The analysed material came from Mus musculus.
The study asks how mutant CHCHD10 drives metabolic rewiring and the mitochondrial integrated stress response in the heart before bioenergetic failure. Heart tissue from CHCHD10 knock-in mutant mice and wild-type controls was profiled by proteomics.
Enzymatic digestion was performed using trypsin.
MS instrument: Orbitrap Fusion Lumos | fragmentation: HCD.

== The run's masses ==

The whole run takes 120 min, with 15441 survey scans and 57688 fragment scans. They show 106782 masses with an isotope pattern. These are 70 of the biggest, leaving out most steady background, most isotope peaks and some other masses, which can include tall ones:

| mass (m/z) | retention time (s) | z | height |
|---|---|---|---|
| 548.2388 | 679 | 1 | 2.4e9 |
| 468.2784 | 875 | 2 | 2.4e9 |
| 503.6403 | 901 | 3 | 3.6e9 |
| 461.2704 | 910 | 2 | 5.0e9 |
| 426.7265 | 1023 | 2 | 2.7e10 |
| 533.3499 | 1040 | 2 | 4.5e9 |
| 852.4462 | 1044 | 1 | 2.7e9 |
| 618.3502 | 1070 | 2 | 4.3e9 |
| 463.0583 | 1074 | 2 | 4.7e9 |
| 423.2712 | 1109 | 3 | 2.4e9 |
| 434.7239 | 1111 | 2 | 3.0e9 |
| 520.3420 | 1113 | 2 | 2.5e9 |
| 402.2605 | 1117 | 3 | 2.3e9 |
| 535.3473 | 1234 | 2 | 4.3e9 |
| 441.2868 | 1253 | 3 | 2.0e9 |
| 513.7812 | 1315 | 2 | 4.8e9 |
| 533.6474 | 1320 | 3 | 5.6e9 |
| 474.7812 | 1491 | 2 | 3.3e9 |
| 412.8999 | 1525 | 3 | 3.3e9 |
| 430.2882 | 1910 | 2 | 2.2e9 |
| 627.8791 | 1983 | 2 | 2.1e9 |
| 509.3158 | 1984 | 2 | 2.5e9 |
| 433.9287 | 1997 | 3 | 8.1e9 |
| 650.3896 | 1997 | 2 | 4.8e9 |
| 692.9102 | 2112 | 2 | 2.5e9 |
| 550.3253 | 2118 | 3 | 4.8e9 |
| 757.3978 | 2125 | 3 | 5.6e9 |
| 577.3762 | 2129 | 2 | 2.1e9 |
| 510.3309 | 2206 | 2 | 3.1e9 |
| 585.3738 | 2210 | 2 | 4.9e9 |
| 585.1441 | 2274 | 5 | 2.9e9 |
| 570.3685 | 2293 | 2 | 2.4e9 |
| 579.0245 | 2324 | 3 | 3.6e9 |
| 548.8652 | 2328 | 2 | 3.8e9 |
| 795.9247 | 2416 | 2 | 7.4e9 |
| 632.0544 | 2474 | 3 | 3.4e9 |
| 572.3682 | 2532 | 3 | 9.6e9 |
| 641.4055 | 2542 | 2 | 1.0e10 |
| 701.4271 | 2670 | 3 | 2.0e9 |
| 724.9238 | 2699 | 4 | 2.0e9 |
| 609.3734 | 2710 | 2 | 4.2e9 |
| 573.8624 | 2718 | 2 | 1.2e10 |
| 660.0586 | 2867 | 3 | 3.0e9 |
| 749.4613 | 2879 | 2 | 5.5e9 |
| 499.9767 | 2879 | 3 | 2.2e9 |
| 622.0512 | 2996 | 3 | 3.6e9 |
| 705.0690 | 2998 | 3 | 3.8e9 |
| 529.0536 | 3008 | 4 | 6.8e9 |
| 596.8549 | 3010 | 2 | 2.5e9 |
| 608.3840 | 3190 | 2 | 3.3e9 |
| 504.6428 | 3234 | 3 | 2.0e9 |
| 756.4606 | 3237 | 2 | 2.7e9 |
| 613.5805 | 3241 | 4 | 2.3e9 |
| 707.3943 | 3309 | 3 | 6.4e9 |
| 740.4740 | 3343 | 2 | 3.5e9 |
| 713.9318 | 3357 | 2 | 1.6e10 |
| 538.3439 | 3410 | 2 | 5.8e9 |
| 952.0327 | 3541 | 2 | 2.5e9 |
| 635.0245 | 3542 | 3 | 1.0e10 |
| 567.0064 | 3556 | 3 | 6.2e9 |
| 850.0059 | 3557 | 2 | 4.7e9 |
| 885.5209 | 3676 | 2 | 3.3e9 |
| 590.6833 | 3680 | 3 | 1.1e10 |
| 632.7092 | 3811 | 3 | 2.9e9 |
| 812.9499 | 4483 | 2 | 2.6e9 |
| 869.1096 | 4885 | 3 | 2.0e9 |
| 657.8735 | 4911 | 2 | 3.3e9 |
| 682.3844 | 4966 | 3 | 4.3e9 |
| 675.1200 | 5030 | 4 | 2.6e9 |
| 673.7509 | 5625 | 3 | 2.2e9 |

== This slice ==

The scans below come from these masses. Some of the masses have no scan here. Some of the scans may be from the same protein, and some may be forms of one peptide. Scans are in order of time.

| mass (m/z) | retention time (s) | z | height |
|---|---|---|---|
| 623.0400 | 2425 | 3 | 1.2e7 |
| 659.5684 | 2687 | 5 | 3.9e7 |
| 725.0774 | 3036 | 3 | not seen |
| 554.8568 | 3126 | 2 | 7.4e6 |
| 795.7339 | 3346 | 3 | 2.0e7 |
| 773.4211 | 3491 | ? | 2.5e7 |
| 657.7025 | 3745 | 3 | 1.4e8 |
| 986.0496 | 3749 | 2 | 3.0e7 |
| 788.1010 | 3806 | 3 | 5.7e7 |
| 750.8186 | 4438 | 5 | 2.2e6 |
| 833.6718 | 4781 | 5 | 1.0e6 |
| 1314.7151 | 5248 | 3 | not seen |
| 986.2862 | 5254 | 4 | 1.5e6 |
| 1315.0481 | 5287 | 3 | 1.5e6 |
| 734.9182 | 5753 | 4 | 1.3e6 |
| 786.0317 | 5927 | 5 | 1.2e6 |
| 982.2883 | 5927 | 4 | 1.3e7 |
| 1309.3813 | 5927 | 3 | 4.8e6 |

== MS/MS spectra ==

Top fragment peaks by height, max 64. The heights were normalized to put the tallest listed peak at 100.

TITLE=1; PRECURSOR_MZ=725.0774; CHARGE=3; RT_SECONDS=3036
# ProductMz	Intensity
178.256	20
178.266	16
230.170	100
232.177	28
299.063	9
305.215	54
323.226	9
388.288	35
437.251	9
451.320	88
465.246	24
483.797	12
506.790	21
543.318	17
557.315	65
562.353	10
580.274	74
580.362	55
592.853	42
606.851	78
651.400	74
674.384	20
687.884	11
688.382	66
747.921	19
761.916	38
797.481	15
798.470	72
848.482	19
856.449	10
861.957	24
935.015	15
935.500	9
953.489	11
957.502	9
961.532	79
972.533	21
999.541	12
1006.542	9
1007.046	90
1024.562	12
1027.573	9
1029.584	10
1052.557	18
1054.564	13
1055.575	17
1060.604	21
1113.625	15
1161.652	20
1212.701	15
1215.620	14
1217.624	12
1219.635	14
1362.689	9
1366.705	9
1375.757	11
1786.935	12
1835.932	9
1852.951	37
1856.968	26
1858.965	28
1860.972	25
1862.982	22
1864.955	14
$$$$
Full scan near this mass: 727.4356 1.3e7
Peak assignments: 451.32 -> y1; 580.36 -> y2; 651.40 -> y3; 798.47 -> y4; 961.53 -> y5; 1060.60 -> y6; 1161.65 -> y7; 797.48 -> y8^2; 465.25 -> b1; 580.27 -> b2; 506.79 -> b3^2; 1113.63 -> b4; 557.32 -> b4^2; 1212.70 -> b5; 606.85 -> b5^2; 1375.76 -> b6; 688.38 -> b6^2; 761.92 -> b7^2; 861.96 -> b9^2; 562.35 -> y2-H2O; 437.25 -> a1; 305.22 -> cleaved tag
Sequences that fit:
- (+304.21)-C(+57.02)DK(+304.21)TVYFAEK(+304.21) - very strong
Protein: Cysteine-rich protein 2 (Crip2, Q9DCT8)

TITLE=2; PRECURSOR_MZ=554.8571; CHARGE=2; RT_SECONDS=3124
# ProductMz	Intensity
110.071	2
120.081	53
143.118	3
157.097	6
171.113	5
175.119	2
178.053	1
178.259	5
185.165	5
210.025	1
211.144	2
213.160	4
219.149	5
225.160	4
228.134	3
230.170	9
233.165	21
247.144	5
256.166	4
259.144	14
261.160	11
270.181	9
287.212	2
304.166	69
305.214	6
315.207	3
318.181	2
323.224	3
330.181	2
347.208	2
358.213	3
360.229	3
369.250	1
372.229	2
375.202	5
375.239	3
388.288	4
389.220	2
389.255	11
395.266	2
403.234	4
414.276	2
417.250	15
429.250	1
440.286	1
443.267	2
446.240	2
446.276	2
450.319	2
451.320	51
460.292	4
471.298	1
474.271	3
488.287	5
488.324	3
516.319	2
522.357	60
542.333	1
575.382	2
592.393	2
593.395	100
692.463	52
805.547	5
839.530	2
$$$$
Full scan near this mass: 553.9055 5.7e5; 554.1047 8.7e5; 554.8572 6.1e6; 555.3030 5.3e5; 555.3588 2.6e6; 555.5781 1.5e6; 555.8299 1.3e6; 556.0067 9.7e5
Peak assignments: 451.32 -> y1; 522.36 -> y2; 593.40 -> y3; 692.46 -> y4; 805.55 -> y5; 157.10 -> b2; 304.17 -> b3; 417.25 -> b4; 516.32 -> b5; 575.38 -> y3-H2O; 389.26 -> a4; 488.32 -> a5; 143.12 -> VA-CO internal; 171.11 -> VA internal; 185.17 -> IV-CO internal; 213.16 -> IV internal; 219.15 -> VF-CO internal; 233.17 -> FI-CO internal; 247.14 -> VF internal; 261.16 -> FI internal; 360.23 -> VFI internal; 120.08 -> imm(F); 305.21 -> cleaved tag
Sequences that fit:
- GVFIVAAK(+304.21) - very strong
Protein: 3-ketoacyl-CoA thiolase, mitochondrial (Acaa2, Q8BWT1)

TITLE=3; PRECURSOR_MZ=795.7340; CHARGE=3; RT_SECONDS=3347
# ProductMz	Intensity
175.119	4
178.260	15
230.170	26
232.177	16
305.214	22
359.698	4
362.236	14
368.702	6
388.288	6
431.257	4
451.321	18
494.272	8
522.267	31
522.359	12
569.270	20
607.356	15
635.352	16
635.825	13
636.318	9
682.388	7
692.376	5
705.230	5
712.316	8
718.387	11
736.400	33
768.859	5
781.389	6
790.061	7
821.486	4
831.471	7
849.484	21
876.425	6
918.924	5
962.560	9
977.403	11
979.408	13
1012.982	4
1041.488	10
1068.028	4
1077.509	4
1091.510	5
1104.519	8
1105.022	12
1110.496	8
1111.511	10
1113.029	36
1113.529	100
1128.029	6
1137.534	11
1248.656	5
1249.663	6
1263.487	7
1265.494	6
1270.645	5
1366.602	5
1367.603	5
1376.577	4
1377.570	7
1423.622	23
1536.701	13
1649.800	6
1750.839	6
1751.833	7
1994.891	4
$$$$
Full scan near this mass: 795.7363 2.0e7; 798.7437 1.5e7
Peak assignments: -
Sequences that fit: unknown

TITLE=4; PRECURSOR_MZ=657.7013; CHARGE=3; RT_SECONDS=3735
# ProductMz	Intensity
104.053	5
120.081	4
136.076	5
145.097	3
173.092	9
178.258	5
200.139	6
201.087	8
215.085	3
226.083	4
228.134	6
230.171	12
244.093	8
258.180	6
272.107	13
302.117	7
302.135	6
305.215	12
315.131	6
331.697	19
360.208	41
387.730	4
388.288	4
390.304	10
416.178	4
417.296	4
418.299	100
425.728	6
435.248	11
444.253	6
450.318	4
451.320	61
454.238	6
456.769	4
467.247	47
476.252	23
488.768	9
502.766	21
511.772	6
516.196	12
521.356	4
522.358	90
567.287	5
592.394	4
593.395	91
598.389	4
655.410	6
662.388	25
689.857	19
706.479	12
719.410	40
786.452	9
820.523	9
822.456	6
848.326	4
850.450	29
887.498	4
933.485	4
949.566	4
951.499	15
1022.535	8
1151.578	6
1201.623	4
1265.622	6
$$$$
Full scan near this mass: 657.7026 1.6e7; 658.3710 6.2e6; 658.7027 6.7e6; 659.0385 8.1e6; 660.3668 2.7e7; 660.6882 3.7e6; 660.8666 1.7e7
Peak assignments: 451.32 -> y1; 522.36 -> y2; 593.40 -> y3; 706.48 -> y4; 820.52 -> y5; 949.57 -> y6; 418.30 -> b1; 662.39 -> b3; 719.41 -> b4; 850.45 -> b5; 951.50 -> b6; 1022.54 -> b7; 1151.58 -> b8; 1265.62 -> b9; 598.39 -> b3-CH4SO; 655.41 -> b4-CH4SO; 786.45 -> b5-CH4SO; 887.50 -> b6-CH4SO; 933.49 -> b6-H2O; 1201.62 -> b9-CH4SO; 390.30 -> a1; 822.46 -> a5; 145.10 -> TA-CO internal; 173.09 -> TA internal; 200.14 -> NL-CO internal; 201.09 -> AE internal; 226.08 -> EN-H2O internal; 228.13 -> NL internal; 244.09 -> EN internal; 302.12 -> PM(+15.99)G internal; 302.14 -> TAE internal; 315.13 -> AEN internal; 416.18 -> TAEN internal; 104.05 -> imm(M); 305.22 -> cleaved tag
Sequences that fit:
- (+304.21)-LPM(+15.99)GMTAENLAAK(+304.21) - very strong
Protein: 3-ketoacyl-CoA thiolase, mitochondrial (Acaa2, Q8BWT1)

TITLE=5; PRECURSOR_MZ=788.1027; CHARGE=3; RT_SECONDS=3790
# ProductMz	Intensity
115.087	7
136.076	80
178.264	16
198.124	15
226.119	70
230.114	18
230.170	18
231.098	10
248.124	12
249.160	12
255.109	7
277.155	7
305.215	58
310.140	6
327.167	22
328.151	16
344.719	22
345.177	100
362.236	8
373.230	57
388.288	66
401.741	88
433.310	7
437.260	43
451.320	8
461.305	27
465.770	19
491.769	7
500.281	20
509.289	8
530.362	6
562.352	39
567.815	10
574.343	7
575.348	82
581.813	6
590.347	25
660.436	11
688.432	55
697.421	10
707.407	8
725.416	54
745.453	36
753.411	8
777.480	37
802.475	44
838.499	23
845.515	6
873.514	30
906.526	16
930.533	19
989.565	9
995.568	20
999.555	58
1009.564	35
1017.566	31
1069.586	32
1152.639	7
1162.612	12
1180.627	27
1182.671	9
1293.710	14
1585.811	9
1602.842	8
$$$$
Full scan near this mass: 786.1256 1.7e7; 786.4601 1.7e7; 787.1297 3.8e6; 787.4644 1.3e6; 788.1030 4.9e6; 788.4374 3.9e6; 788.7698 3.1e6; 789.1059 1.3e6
Peak assignments: 248.12 -> y2; 345.18 -> y3; 777.48 -> y4; 906.53 -> y5; 1069.59 -> y6; 1182.67 -> y7; 362.24 -> b1; 461.31 -> b2; 575.35 -> b3; 688.43 -> b4; 745.45 -> b5; 802.48 -> b6; 873.51 -> b7; 930.53 -> b8; 1017.57 -> b9; 1180.63 -> b10; 1293.71 -> b11; 1585.81 -> b13; 1009.56 -> b14^2; 230.11 -> y2-H2O; 231.10 -> y2-NH3; 327.17 -> y3-H2O; 328.15 -> y3-NH3; 999.56 -> b9-H2O; 1162.61 -> b10-H2O; 433.31 -> a2; 660.44 -> a4; 845.52 -> a7; 989.57 -> a9; 1152.64 -> a10; 198.12 -> PQ-CO internal; 226.12 -> PQ internal; 249.16 -> YI-CO internal; 277.16 -> YI internal; 530.36 -> K(+304.21)P internal; 562.35 -> EK(+304.21) internal; 707.41 -> YEK(+304.21)-H2O internal; 725.42 -> YEK(+304.21) internal; 838.50 -> IYEK(+304.21) internal; 136.08 -> imm(Y); 305.22 -> cleaved tag
Sequences that fit:
- (+304.21)-GVNIGGAGSYIYEK(+304.21)PQT - very strong
Protein: Cysteine-rich protein 2 (Crip2, Q9DCT8)

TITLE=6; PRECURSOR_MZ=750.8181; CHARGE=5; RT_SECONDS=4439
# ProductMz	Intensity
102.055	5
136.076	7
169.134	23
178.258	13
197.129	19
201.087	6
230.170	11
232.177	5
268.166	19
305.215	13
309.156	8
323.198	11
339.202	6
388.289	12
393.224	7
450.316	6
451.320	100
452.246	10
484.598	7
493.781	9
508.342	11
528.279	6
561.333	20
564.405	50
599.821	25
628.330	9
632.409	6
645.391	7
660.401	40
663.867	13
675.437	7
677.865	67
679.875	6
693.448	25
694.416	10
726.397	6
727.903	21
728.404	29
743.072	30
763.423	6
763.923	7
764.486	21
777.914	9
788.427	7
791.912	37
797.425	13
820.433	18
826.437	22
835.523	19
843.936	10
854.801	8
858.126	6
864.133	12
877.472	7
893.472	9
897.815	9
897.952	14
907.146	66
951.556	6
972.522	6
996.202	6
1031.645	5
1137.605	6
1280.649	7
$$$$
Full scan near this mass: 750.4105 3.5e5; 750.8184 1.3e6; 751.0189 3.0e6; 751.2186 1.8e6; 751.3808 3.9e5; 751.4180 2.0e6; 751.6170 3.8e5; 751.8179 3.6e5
Peak assignments: 451.32 -> y1; 564.41 -> y2; 693.45 -> y3; 764.49 -> y4; 835.52 -> y5; 1031.65 -> y7; 493.78 -> b6^2; 599.82 -> b8^2; 628.33 -> b9^2; 677.87 -> b10^2; 452.25 -> b10^3; 726.40 -> b11^2; 484.60 -> b11^3; 791.91 -> b12^2; 528.28 -> b12^3; 897.95 -> b14^2; 743.07 -> b15^3; 797.43 -> b16^3; 826.44 -> b17^3; 864.13 -> b18^3; 907.15 -> b19^3; 972.52 -> b21^3; 996.20 -> b22^3; 675.44 -> y3-H2O; 169.13 -> VP-CO internal; 197.13 -> VP internal; 201.09 -> AE internal; 268.17 -> PVA internal; 339.20 -> PVAA internal; 645.39 -> PDK(+304.21) internal; 102.06 -> imm(E); 136.08 -> imm(Y); 305.22 -> cleaved tag
Sequences that fit:
- (+304.21)-MSHLGRPDGVPMPDK(+304.21)YSLEPVAAELK(+304.21) - very strong
Protein: Phosphoglycerate kinase 1 (Pgk1, P09411)

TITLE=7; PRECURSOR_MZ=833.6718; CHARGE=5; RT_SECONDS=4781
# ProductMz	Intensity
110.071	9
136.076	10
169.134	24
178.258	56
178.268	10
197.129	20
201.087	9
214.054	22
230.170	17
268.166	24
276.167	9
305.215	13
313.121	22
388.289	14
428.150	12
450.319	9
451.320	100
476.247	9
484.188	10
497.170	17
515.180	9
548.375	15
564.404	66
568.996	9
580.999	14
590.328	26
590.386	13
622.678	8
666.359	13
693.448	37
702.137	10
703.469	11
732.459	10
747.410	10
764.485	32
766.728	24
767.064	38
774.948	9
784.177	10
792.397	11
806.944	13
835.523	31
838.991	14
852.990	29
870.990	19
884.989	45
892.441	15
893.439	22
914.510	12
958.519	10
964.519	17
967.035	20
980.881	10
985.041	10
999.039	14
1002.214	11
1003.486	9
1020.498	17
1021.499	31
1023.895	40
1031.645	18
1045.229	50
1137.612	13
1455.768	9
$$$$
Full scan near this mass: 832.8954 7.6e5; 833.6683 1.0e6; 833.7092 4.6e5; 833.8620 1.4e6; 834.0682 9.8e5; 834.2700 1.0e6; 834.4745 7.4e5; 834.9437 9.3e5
Relative to scan 6, the neutral mass is about 414.27 Da heavier. Shared peaks include scan 6's y1, y2, y3, y4, y5 and y7. Shifted by that mass, divided by the ion's charge: that scan's b8^2 to 806.94 (b12^2 here), b10^2 to 884.99 (b14^2 here), b10^3 to 590.33 (b14^3 here), b11^3 to 622.68 (b15^3 here), b12^2 to 999.04 (b16^2 here).
Peak assignments: 451.32 -> y1; 564.40 -> y2; 693.45 -> y3; 764.49 -> y4; 835.52 -> y5; 1031.65 -> y7; 590.39 -> b3; 703.47 -> b4; 806.94 -> b12^2; 884.99 -> b14^2; 590.33 -> b14^3; 622.68 -> b15^3; 999.04 -> b16^2; 666.36 -> b16^3; 964.52 -> b21^3; 1002.21 -> b22^3; 1045.23 -> b23^3; 169.13 -> VP-CO internal; 197.13 -> VP internal; 201.09 -> AE internal; 268.17 -> PVA internal; 110.07 -> imm(H); 136.08 -> imm(Y); 305.22 -> cleaved tag
Sequences that fit:
- (+304.21)-SVVLM(+15.99)SHLGRPDGVPMPDK(+304.21)YSLEPVAAELK(+304.21) - strong
Protein: Phosphoglycerate kinase 1 (Pgk1, P09411)

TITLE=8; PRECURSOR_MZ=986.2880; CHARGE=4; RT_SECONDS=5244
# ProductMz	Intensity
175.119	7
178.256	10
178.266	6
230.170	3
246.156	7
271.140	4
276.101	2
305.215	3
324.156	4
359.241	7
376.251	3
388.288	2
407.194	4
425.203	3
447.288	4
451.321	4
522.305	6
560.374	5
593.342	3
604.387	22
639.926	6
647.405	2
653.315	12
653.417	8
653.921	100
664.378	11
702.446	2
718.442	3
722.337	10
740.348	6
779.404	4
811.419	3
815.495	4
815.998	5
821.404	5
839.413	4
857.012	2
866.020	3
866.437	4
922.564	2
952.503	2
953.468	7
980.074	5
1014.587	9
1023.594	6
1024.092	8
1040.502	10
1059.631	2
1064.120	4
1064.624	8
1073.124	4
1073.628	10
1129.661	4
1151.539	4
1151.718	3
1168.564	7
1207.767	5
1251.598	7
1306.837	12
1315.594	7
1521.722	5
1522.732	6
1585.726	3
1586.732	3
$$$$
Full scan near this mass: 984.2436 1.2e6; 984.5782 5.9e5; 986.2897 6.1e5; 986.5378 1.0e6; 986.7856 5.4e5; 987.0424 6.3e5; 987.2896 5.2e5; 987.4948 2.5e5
Peak assignments: 175.12 -> y1; 246.16 -> y2; 359.24 -> y3; 522.31 -> y4; 593.34 -> y5; 664.38 -> y6; 779.40 -> y7; 866.44 -> y8; 953.47 -> y9; 1040.50 -> y10; 1168.56 -> y11; 1315.59 -> y12; 1585.73 -> y15; 376.25 -> b1; 447.29 -> b2; 560.37 -> b3; 647.41 -> b4; 718.44 -> b5; 1207.77 -> b7; 604.39 -> b7^2; 1306.84 -> b8; 653.92 -> b8^2; 702.45 -> b9^2; 815.50 -> b11^2; 866.02 -> b12^2; 922.56 -> b13^2; 980.07 -> b14^2; 1023.59 -> b15^2; 1073.12 -> b16^2; 1129.66 -> b17^2; 1151.54 -> y11-NH3; 1251.60 -> y12-CH4SO; 1521.72 -> y15-CH4SO; 857.01 -> b12-H2O^2; 1014.59 -> b15-H2O^2; 1064.12 -> b16-H2O^2; 271.14 -> VGN internal; 276.10 -> M(+15.99)Q internal; 324.16 -> PPE internal; 425.20 -> PPET internal; 653.32 -> PPETID internal; 305.22 -> cleaved tag; 816.00 -> b11^2 isotope; 1024.09 -> b15^2 isotope; 1064.62 -> b16-H2O^2 isotope; 1522.73 -> y15-CH4SO isotope; 1586.73 -> y15 isotope
Sequences that fit:
- (+304.21)-AALSAGK(+304.21)VPPETIDSVIVGNVM(+15.99)QSSSDAAYLAR - very strong
Protein: 3-ketoacyl-CoA thiolase, mitochondrial (Acaa2, Q8BWT1)

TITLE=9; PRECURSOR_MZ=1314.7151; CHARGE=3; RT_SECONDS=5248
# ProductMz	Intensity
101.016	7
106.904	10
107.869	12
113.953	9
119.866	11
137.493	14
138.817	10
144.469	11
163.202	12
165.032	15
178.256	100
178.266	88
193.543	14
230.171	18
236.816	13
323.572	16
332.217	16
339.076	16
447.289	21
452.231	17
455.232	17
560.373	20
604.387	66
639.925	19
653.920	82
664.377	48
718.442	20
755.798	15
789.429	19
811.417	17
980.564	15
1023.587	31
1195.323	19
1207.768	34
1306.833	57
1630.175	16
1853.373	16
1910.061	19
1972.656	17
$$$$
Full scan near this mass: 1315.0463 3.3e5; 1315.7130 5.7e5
The same neutral mass as scan 8, at another charge and at about the same time. Recurring here: that scan's b3, b5, b7, b7^2, b8, b8^2, b15^2 and y6.
Peak assignments: 664.38 -> y6; 447.29 -> b2; 560.37 -> b3; 718.44 -> b5; 1207.77 -> b7; 604.39 -> b7^2; 1306.83 -> b8; 653.92 -> b8^2; 1023.59 -> b15^2
Sequences that fit:
- (+304.21)-AALSAGK(+304.21)VPPETIDSVIVGNVM(+15.99)QSSSDAAYLAR - weak
Protein: 3-ketoacyl-CoA thiolase, mitochondrial (Acaa2, Q8BWT1), if the peptide is right

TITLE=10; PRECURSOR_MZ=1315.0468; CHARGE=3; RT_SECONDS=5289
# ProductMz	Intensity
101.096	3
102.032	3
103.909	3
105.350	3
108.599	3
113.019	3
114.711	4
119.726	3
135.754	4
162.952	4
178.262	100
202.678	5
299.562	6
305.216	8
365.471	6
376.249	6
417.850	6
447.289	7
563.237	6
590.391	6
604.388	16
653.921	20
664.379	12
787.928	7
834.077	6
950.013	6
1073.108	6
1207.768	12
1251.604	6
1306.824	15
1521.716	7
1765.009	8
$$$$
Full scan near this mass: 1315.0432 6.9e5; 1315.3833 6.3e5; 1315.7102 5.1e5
Peak assignments: 664.38 -> y6; 376.25 -> b1; 447.29 -> b2; 1207.77 -> b7; 604.39 -> b7^2; 1306.82 -> b8; 653.92 -> b8^2; 1251.60 -> y12-CH4SO; 305.22 -> cleaved tag
Sequences that fit:
- (+304.21)-AALSAGK(+304.21)VPPETIDSVIVGNVM(+15.99)QSSSDAAYLAR picked at isotope +1 - weak
Protein: 3-ketoacyl-CoA thiolase, mitochondrial (Acaa2, Q8BWT1), if the peptide is right

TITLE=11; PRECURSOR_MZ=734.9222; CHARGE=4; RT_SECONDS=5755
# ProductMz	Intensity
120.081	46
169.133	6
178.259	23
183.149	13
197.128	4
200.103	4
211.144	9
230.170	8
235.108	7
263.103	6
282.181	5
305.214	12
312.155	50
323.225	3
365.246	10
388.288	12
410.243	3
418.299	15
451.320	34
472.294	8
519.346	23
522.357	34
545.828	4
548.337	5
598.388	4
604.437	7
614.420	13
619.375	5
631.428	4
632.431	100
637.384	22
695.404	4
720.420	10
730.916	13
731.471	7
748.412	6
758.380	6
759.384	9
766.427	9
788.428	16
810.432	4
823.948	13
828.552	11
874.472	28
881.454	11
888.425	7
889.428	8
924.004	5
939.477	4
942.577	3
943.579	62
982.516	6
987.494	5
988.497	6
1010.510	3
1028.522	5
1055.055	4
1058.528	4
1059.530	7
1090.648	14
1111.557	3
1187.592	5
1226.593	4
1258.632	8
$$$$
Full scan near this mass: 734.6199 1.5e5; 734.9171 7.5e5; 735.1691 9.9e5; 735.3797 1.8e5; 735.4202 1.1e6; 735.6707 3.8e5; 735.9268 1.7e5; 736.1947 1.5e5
Peak assignments: 451.32 -> y1; 522.36 -> y2; 637.38 -> y3; 766.43 -> y4; 881.45 -> y5; 1028.52 -> y6; 730.92 -> y7^2; 788.43 -> y8^2; 823.95 -> y9^2; 874.47 -> y10^2; 924.00 -> y11^2; 1055.06 -> y13^2; 418.30 -> b1; 519.35 -> b2; 632.43 -> b3; 828.55 -> b5; 943.58 -> b6; 1090.65 -> b7; 619.38 -> y3-H2O; 748.41 -> y4-H2O; 1010.51 -> y6-H2O; 614.42 -> b3-H2O; 604.44 -> a3; 169.13 -> PV-CO internal; 183.15 -> LP-CO internal; 197.13 -> PV internal; 211.14 -> LP internal; 235.11 -> DF-CO internal; 263.10 -> DF internal; 312.16 -> PVD internal; 548.34 -> DK(+304.21) internal; 695.40 -> DK(+304.21)F internal; 720.42 -> TADK(+304.21) internal; 810.43 -> DK(+304.21)FD internal; 120.08 -> imm(F); 305.21 -> cleaved tag
Sequences that fit:
- (+304.21)-ITLPVDFVTADK(+304.21)FDEN(+0.98)AK(+304.21) - strong
Protein: Phosphoglycerate kinase 1 (Pgk1, P09411)

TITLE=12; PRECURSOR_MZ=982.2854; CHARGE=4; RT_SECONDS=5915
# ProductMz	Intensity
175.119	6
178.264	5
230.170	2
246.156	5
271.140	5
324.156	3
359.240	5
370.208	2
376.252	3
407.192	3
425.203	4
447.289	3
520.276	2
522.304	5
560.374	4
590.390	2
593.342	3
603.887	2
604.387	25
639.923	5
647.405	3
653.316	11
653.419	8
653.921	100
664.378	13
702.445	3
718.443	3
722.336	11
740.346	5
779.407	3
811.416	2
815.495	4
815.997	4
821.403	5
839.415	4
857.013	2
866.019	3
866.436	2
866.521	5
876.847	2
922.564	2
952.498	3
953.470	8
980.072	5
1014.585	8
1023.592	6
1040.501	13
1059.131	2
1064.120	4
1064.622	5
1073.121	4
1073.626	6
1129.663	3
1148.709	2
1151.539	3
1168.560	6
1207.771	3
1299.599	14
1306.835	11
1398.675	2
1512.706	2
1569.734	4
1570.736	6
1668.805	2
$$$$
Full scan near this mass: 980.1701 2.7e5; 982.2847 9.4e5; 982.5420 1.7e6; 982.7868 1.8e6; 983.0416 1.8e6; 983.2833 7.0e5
Compared with scan 8, this peptide measures about 16.01 Da lighter. Shared peaks include scan 8's y4, y5, y6, y7, y8, y9, y10 and y11. Moved by the same mass: that scan's y12 to 1299.60, y15 to 1569.73.
Peak assignments: 175.12 -> y1; 246.16 -> y2; 359.24 -> y3; 522.30 -> y4; 593.34 -> y5; 664.38 -> y6; 779.41 -> y7; 866.44 -> y8; 953.47 -> y9; 1040.50 -> y10; 1168.56 -> y11; 1299.60 -> y12; 1398.68 -> y13; 1512.71 -> y14; 1569.73 -> y15; 1668.81 -> y16; 376.25 -> b1; 447.29 -> b2; 560.37 -> b3; 647.41 -> b4; 718.44 -> b5; 1207.77 -> b7; 604.39 -> b7^2; 1306.84 -> b8; 653.92 -> b8^2; 702.45 -> b9^2; 815.50 -> b11^2; 866.02 -> b12^2; 922.56 -> b13^2; 980.07 -> b14^2; 1023.59 -> b15^2; 1073.12 -> b16^2; 1129.66 -> b17^2; 1151.54 -> y11-NH3; 857.01 -> b12-H2O^2; 1014.59 -> b15-H2O^2; 1064.12 -> b16-H2O^2; 1064.62 -> b16-NH3^2; 271.14 -> VGN internal; 324.16 -> PPE internal; 370.21 -> VGNV internal; 425.20 -> PPET internal; 653.32 -> PPETID internal; 816.00 -> b11^2 isotope; 866.52 -> b12^2 isotope; 1073.63 -> b16^2 isotope; 1570.74 -> y15 isotope
Sequences that fit:
- (+304.21)-AALSAGK(+304.21)VPPETIDSVIVGNVMQSSSDAAYLAR - very strong
Protein: 3-ketoacyl-CoA thiolase, mitochondrial (Acaa2, Q8BWT1)

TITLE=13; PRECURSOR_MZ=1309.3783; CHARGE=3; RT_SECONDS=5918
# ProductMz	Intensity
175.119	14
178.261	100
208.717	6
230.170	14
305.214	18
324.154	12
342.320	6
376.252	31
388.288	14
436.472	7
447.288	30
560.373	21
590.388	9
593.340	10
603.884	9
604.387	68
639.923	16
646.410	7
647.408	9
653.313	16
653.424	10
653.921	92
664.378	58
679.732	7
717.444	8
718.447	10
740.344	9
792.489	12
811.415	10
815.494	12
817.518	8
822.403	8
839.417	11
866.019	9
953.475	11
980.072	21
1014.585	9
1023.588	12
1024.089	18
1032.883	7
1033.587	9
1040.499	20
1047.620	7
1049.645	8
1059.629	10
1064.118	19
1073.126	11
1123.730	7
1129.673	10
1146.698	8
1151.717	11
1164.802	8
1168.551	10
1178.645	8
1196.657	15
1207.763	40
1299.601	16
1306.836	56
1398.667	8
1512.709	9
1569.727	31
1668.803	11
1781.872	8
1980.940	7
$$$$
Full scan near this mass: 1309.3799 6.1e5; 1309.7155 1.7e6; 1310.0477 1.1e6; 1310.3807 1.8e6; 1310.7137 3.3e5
Same neutral mass as scan 12, in a different charge state and at about the same time. The peaks in common include that scan's y9, y10, y11, y12, y13, y14, y15 and y16.
Peak assignments: 175.12 -> y1; 593.34 -> y5; 664.38 -> y6; 953.48 -> y9; 1040.50 -> y10; 1168.55 -> y11; 1299.60 -> y12; 1398.67 -> y13; 1512.71 -> y14; 1569.73 -> y15; 1668.80 -> y16; 1781.87 -> y17; 376.25 -> b1; 447.29 -> b2; 560.37 -> b3; 647.41 -> b4; 718.45 -> b5; 1207.76 -> b7; 604.39 -> b7^2; 1306.84 -> b8; 653.92 -> b8^2; 815.49 -> b11^2; 866.02 -> b12^2; 980.07 -> b14^2; 1023.59 -> b15^2; 1073.13 -> b16^2; 1129.67 -> b17^2; 1014.59 -> b15-H2O^2; 1064.12 -> b16-H2O^2; 324.15 -> PPE internal; 653.31 -> PPETID internal; 305.21 -> cleaved tag; 1024.09 -> b15^2 isotope
Sequences that fit:
- (+304.21)-AALSAGK(+304.21)VPPETIDSVIVGNVMQSSSDAAYLAR - very strong
Protein: 3-ketoacyl-CoA thiolase, mitochondrial (Acaa2, Q8BWT1)

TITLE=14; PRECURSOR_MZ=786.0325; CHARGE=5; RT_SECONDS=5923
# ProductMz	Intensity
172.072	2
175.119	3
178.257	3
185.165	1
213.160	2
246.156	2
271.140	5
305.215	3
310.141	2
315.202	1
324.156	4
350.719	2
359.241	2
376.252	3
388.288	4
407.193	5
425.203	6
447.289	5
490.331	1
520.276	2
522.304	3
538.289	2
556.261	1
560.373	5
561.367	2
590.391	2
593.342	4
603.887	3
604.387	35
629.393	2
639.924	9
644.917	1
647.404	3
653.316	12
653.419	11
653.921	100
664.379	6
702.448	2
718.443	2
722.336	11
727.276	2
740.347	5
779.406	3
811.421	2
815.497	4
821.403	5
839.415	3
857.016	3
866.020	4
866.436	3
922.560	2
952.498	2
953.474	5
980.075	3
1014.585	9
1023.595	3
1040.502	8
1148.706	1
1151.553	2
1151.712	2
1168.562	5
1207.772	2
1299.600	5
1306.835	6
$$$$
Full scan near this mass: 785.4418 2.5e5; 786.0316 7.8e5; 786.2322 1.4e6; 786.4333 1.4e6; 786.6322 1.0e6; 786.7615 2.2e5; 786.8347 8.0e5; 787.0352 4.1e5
The same neutral mass as scan 13, at another charge and at about the same time. Recurring here: scan 13's b15^2, y1, y5, y6, y9, y10, y11 and y12.
Peak assignments: 175.12 -> y1; 246.16 -> y2; 359.24 -> y3; 522.30 -> y4; 593.34 -> y5; 664.38 -> y6; 779.41 -> y7; 866.44 -> y8; 953.47 -> y9; 1040.50 -> y10; 1168.56 -> y11; 1299.60 -> y12; 376.25 -> b1; 447.29 -> b2; 560.37 -> b3; 647.40 -> b4; 718.44 -> b5; 1207.77 -> b7; 604.39 -> b7^2; 1306.84 -> b8; 653.92 -> b8^2; 702.45 -> b9^2; 815.50 -> b11^2; 866.02 -> b12^2; 922.56 -> b13^2; 980.08 -> b14^2; 1023.60 -> b15^2; 629.39 -> b4-H2O; 644.92 -> b8-H2O^2; 857.02 -> b12-H2O^2; 1014.59 -> b15-H2O^2; 172.07 -> GN internal; 185.17 -> VI-CO internal; 213.16 -> VI internal; 271.14 -> VGN internal; 324.16 -> PPE internal; 425.20 -> PPET internal; 490.33 -> GK(+304.21) internal; 538.29 -> PPETI internal; 556.26 -> PETID internal; 561.37 -> AGK(+304.21) internal; 653.32 -> PPETID internal; 305.22 -> cleaved tag
Sequences that fit:
- (+304.21)-AALSAGK(+304.21)VPPETIDSVIVGNVMQSSSDAAYLAR - very strong
Protein: 3-ketoacyl-CoA thiolase, mitochondrial (Acaa2, Q8BWT1)

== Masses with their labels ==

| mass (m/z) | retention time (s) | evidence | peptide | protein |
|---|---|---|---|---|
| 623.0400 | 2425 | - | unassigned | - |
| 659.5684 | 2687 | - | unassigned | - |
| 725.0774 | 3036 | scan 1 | (+304.21)-C(+57.02)DK(+304.21)TVYFAEK(+304.21) | Crip2 |
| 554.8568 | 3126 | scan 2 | GVFIVAAK(+304.21) | Acaa2 |
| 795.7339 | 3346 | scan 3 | unassigned | - |
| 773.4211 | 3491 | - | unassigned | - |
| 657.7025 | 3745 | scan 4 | (+304.21)-LPM(+15.99)GMTAENLAAK(+304.21) | Acaa2 |
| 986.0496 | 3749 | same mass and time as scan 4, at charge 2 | (+304.21)-LPM(+15.99)GMTAENLAAK(+304.21) | Acaa2 |
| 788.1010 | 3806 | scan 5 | (+304.21)-GVNIGGAGSYIYEK(+304.21)PQT | Crip2 |
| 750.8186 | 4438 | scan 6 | (+304.21)-MSHLGRPDGVPMPDK(+304.21)YSLEPVAAELK(+304.21) | Pgk1 |
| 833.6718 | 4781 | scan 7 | (+304.21)-SVVLM(+15.99)SHLGRPDGVPMPDK(+304.21)YSLEPVAAELK(+304.21) | Pgk1 |
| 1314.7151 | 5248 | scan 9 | (+304.21)-AALSAGK(+304.21)VPPETIDSVIVGNVM(+15.99)QSSSDAAYLAR (uncertain) | Acaa2, if the peptide is right |
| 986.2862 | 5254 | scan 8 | (+304.21)-AALSAGK(+304.21)VPPETIDSVIVGNVM(+15.99)QSSSDAAYLAR | Acaa2 |
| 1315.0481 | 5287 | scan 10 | (+304.21)-AALSAGK(+304.21)VPPETIDSVIVGNVM(+15.99)QSSSDAAYLAR picked at isotope +1 (uncertain) | Acaa2, if the peptide is right |
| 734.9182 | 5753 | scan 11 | (+304.21)-ITLPVDFVTADK(+304.21)FDEN(+0.98)AK(+304.21) | Pgk1 |
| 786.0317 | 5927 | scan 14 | (+304.21)-AALSAGK(+304.21)VPPETIDSVIVGNVMQSSSDAAYLAR | Acaa2 |
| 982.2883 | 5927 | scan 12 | (+304.21)-AALSAGK(+304.21)VPPETIDSVIVGNVMQSSSDAAYLAR | Acaa2 |
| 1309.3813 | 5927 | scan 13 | (+304.21)-AALSAGK(+304.21)VPPETIDSVIVGNVMQSSSDAAYLAR | Acaa2 |

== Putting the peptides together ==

- Scans 1 and 5: 2 peptides of Cysteine-rich protein 2 (Crip2, Q9DCT8). These scans cover residues 8-17 and 66-82 of its 208 residues.
- Scans 2, 4, 8, 12, 13 and 14: 3 peptides of 3-ketoacyl-CoA thiolase, mitochondrial (Acaa2, Q8BWT1). These scans cover residues 6-13, 39-71 and 159-171 of its 397 residues. Scans 9 and 10 may belong here too.
- Scans 6, 7 and 11: 3 peptides of Phosphoglycerate kinase 1 (Pgk1, P09411). These scans cover residues 57-86 and 280-297 of its 417 residues.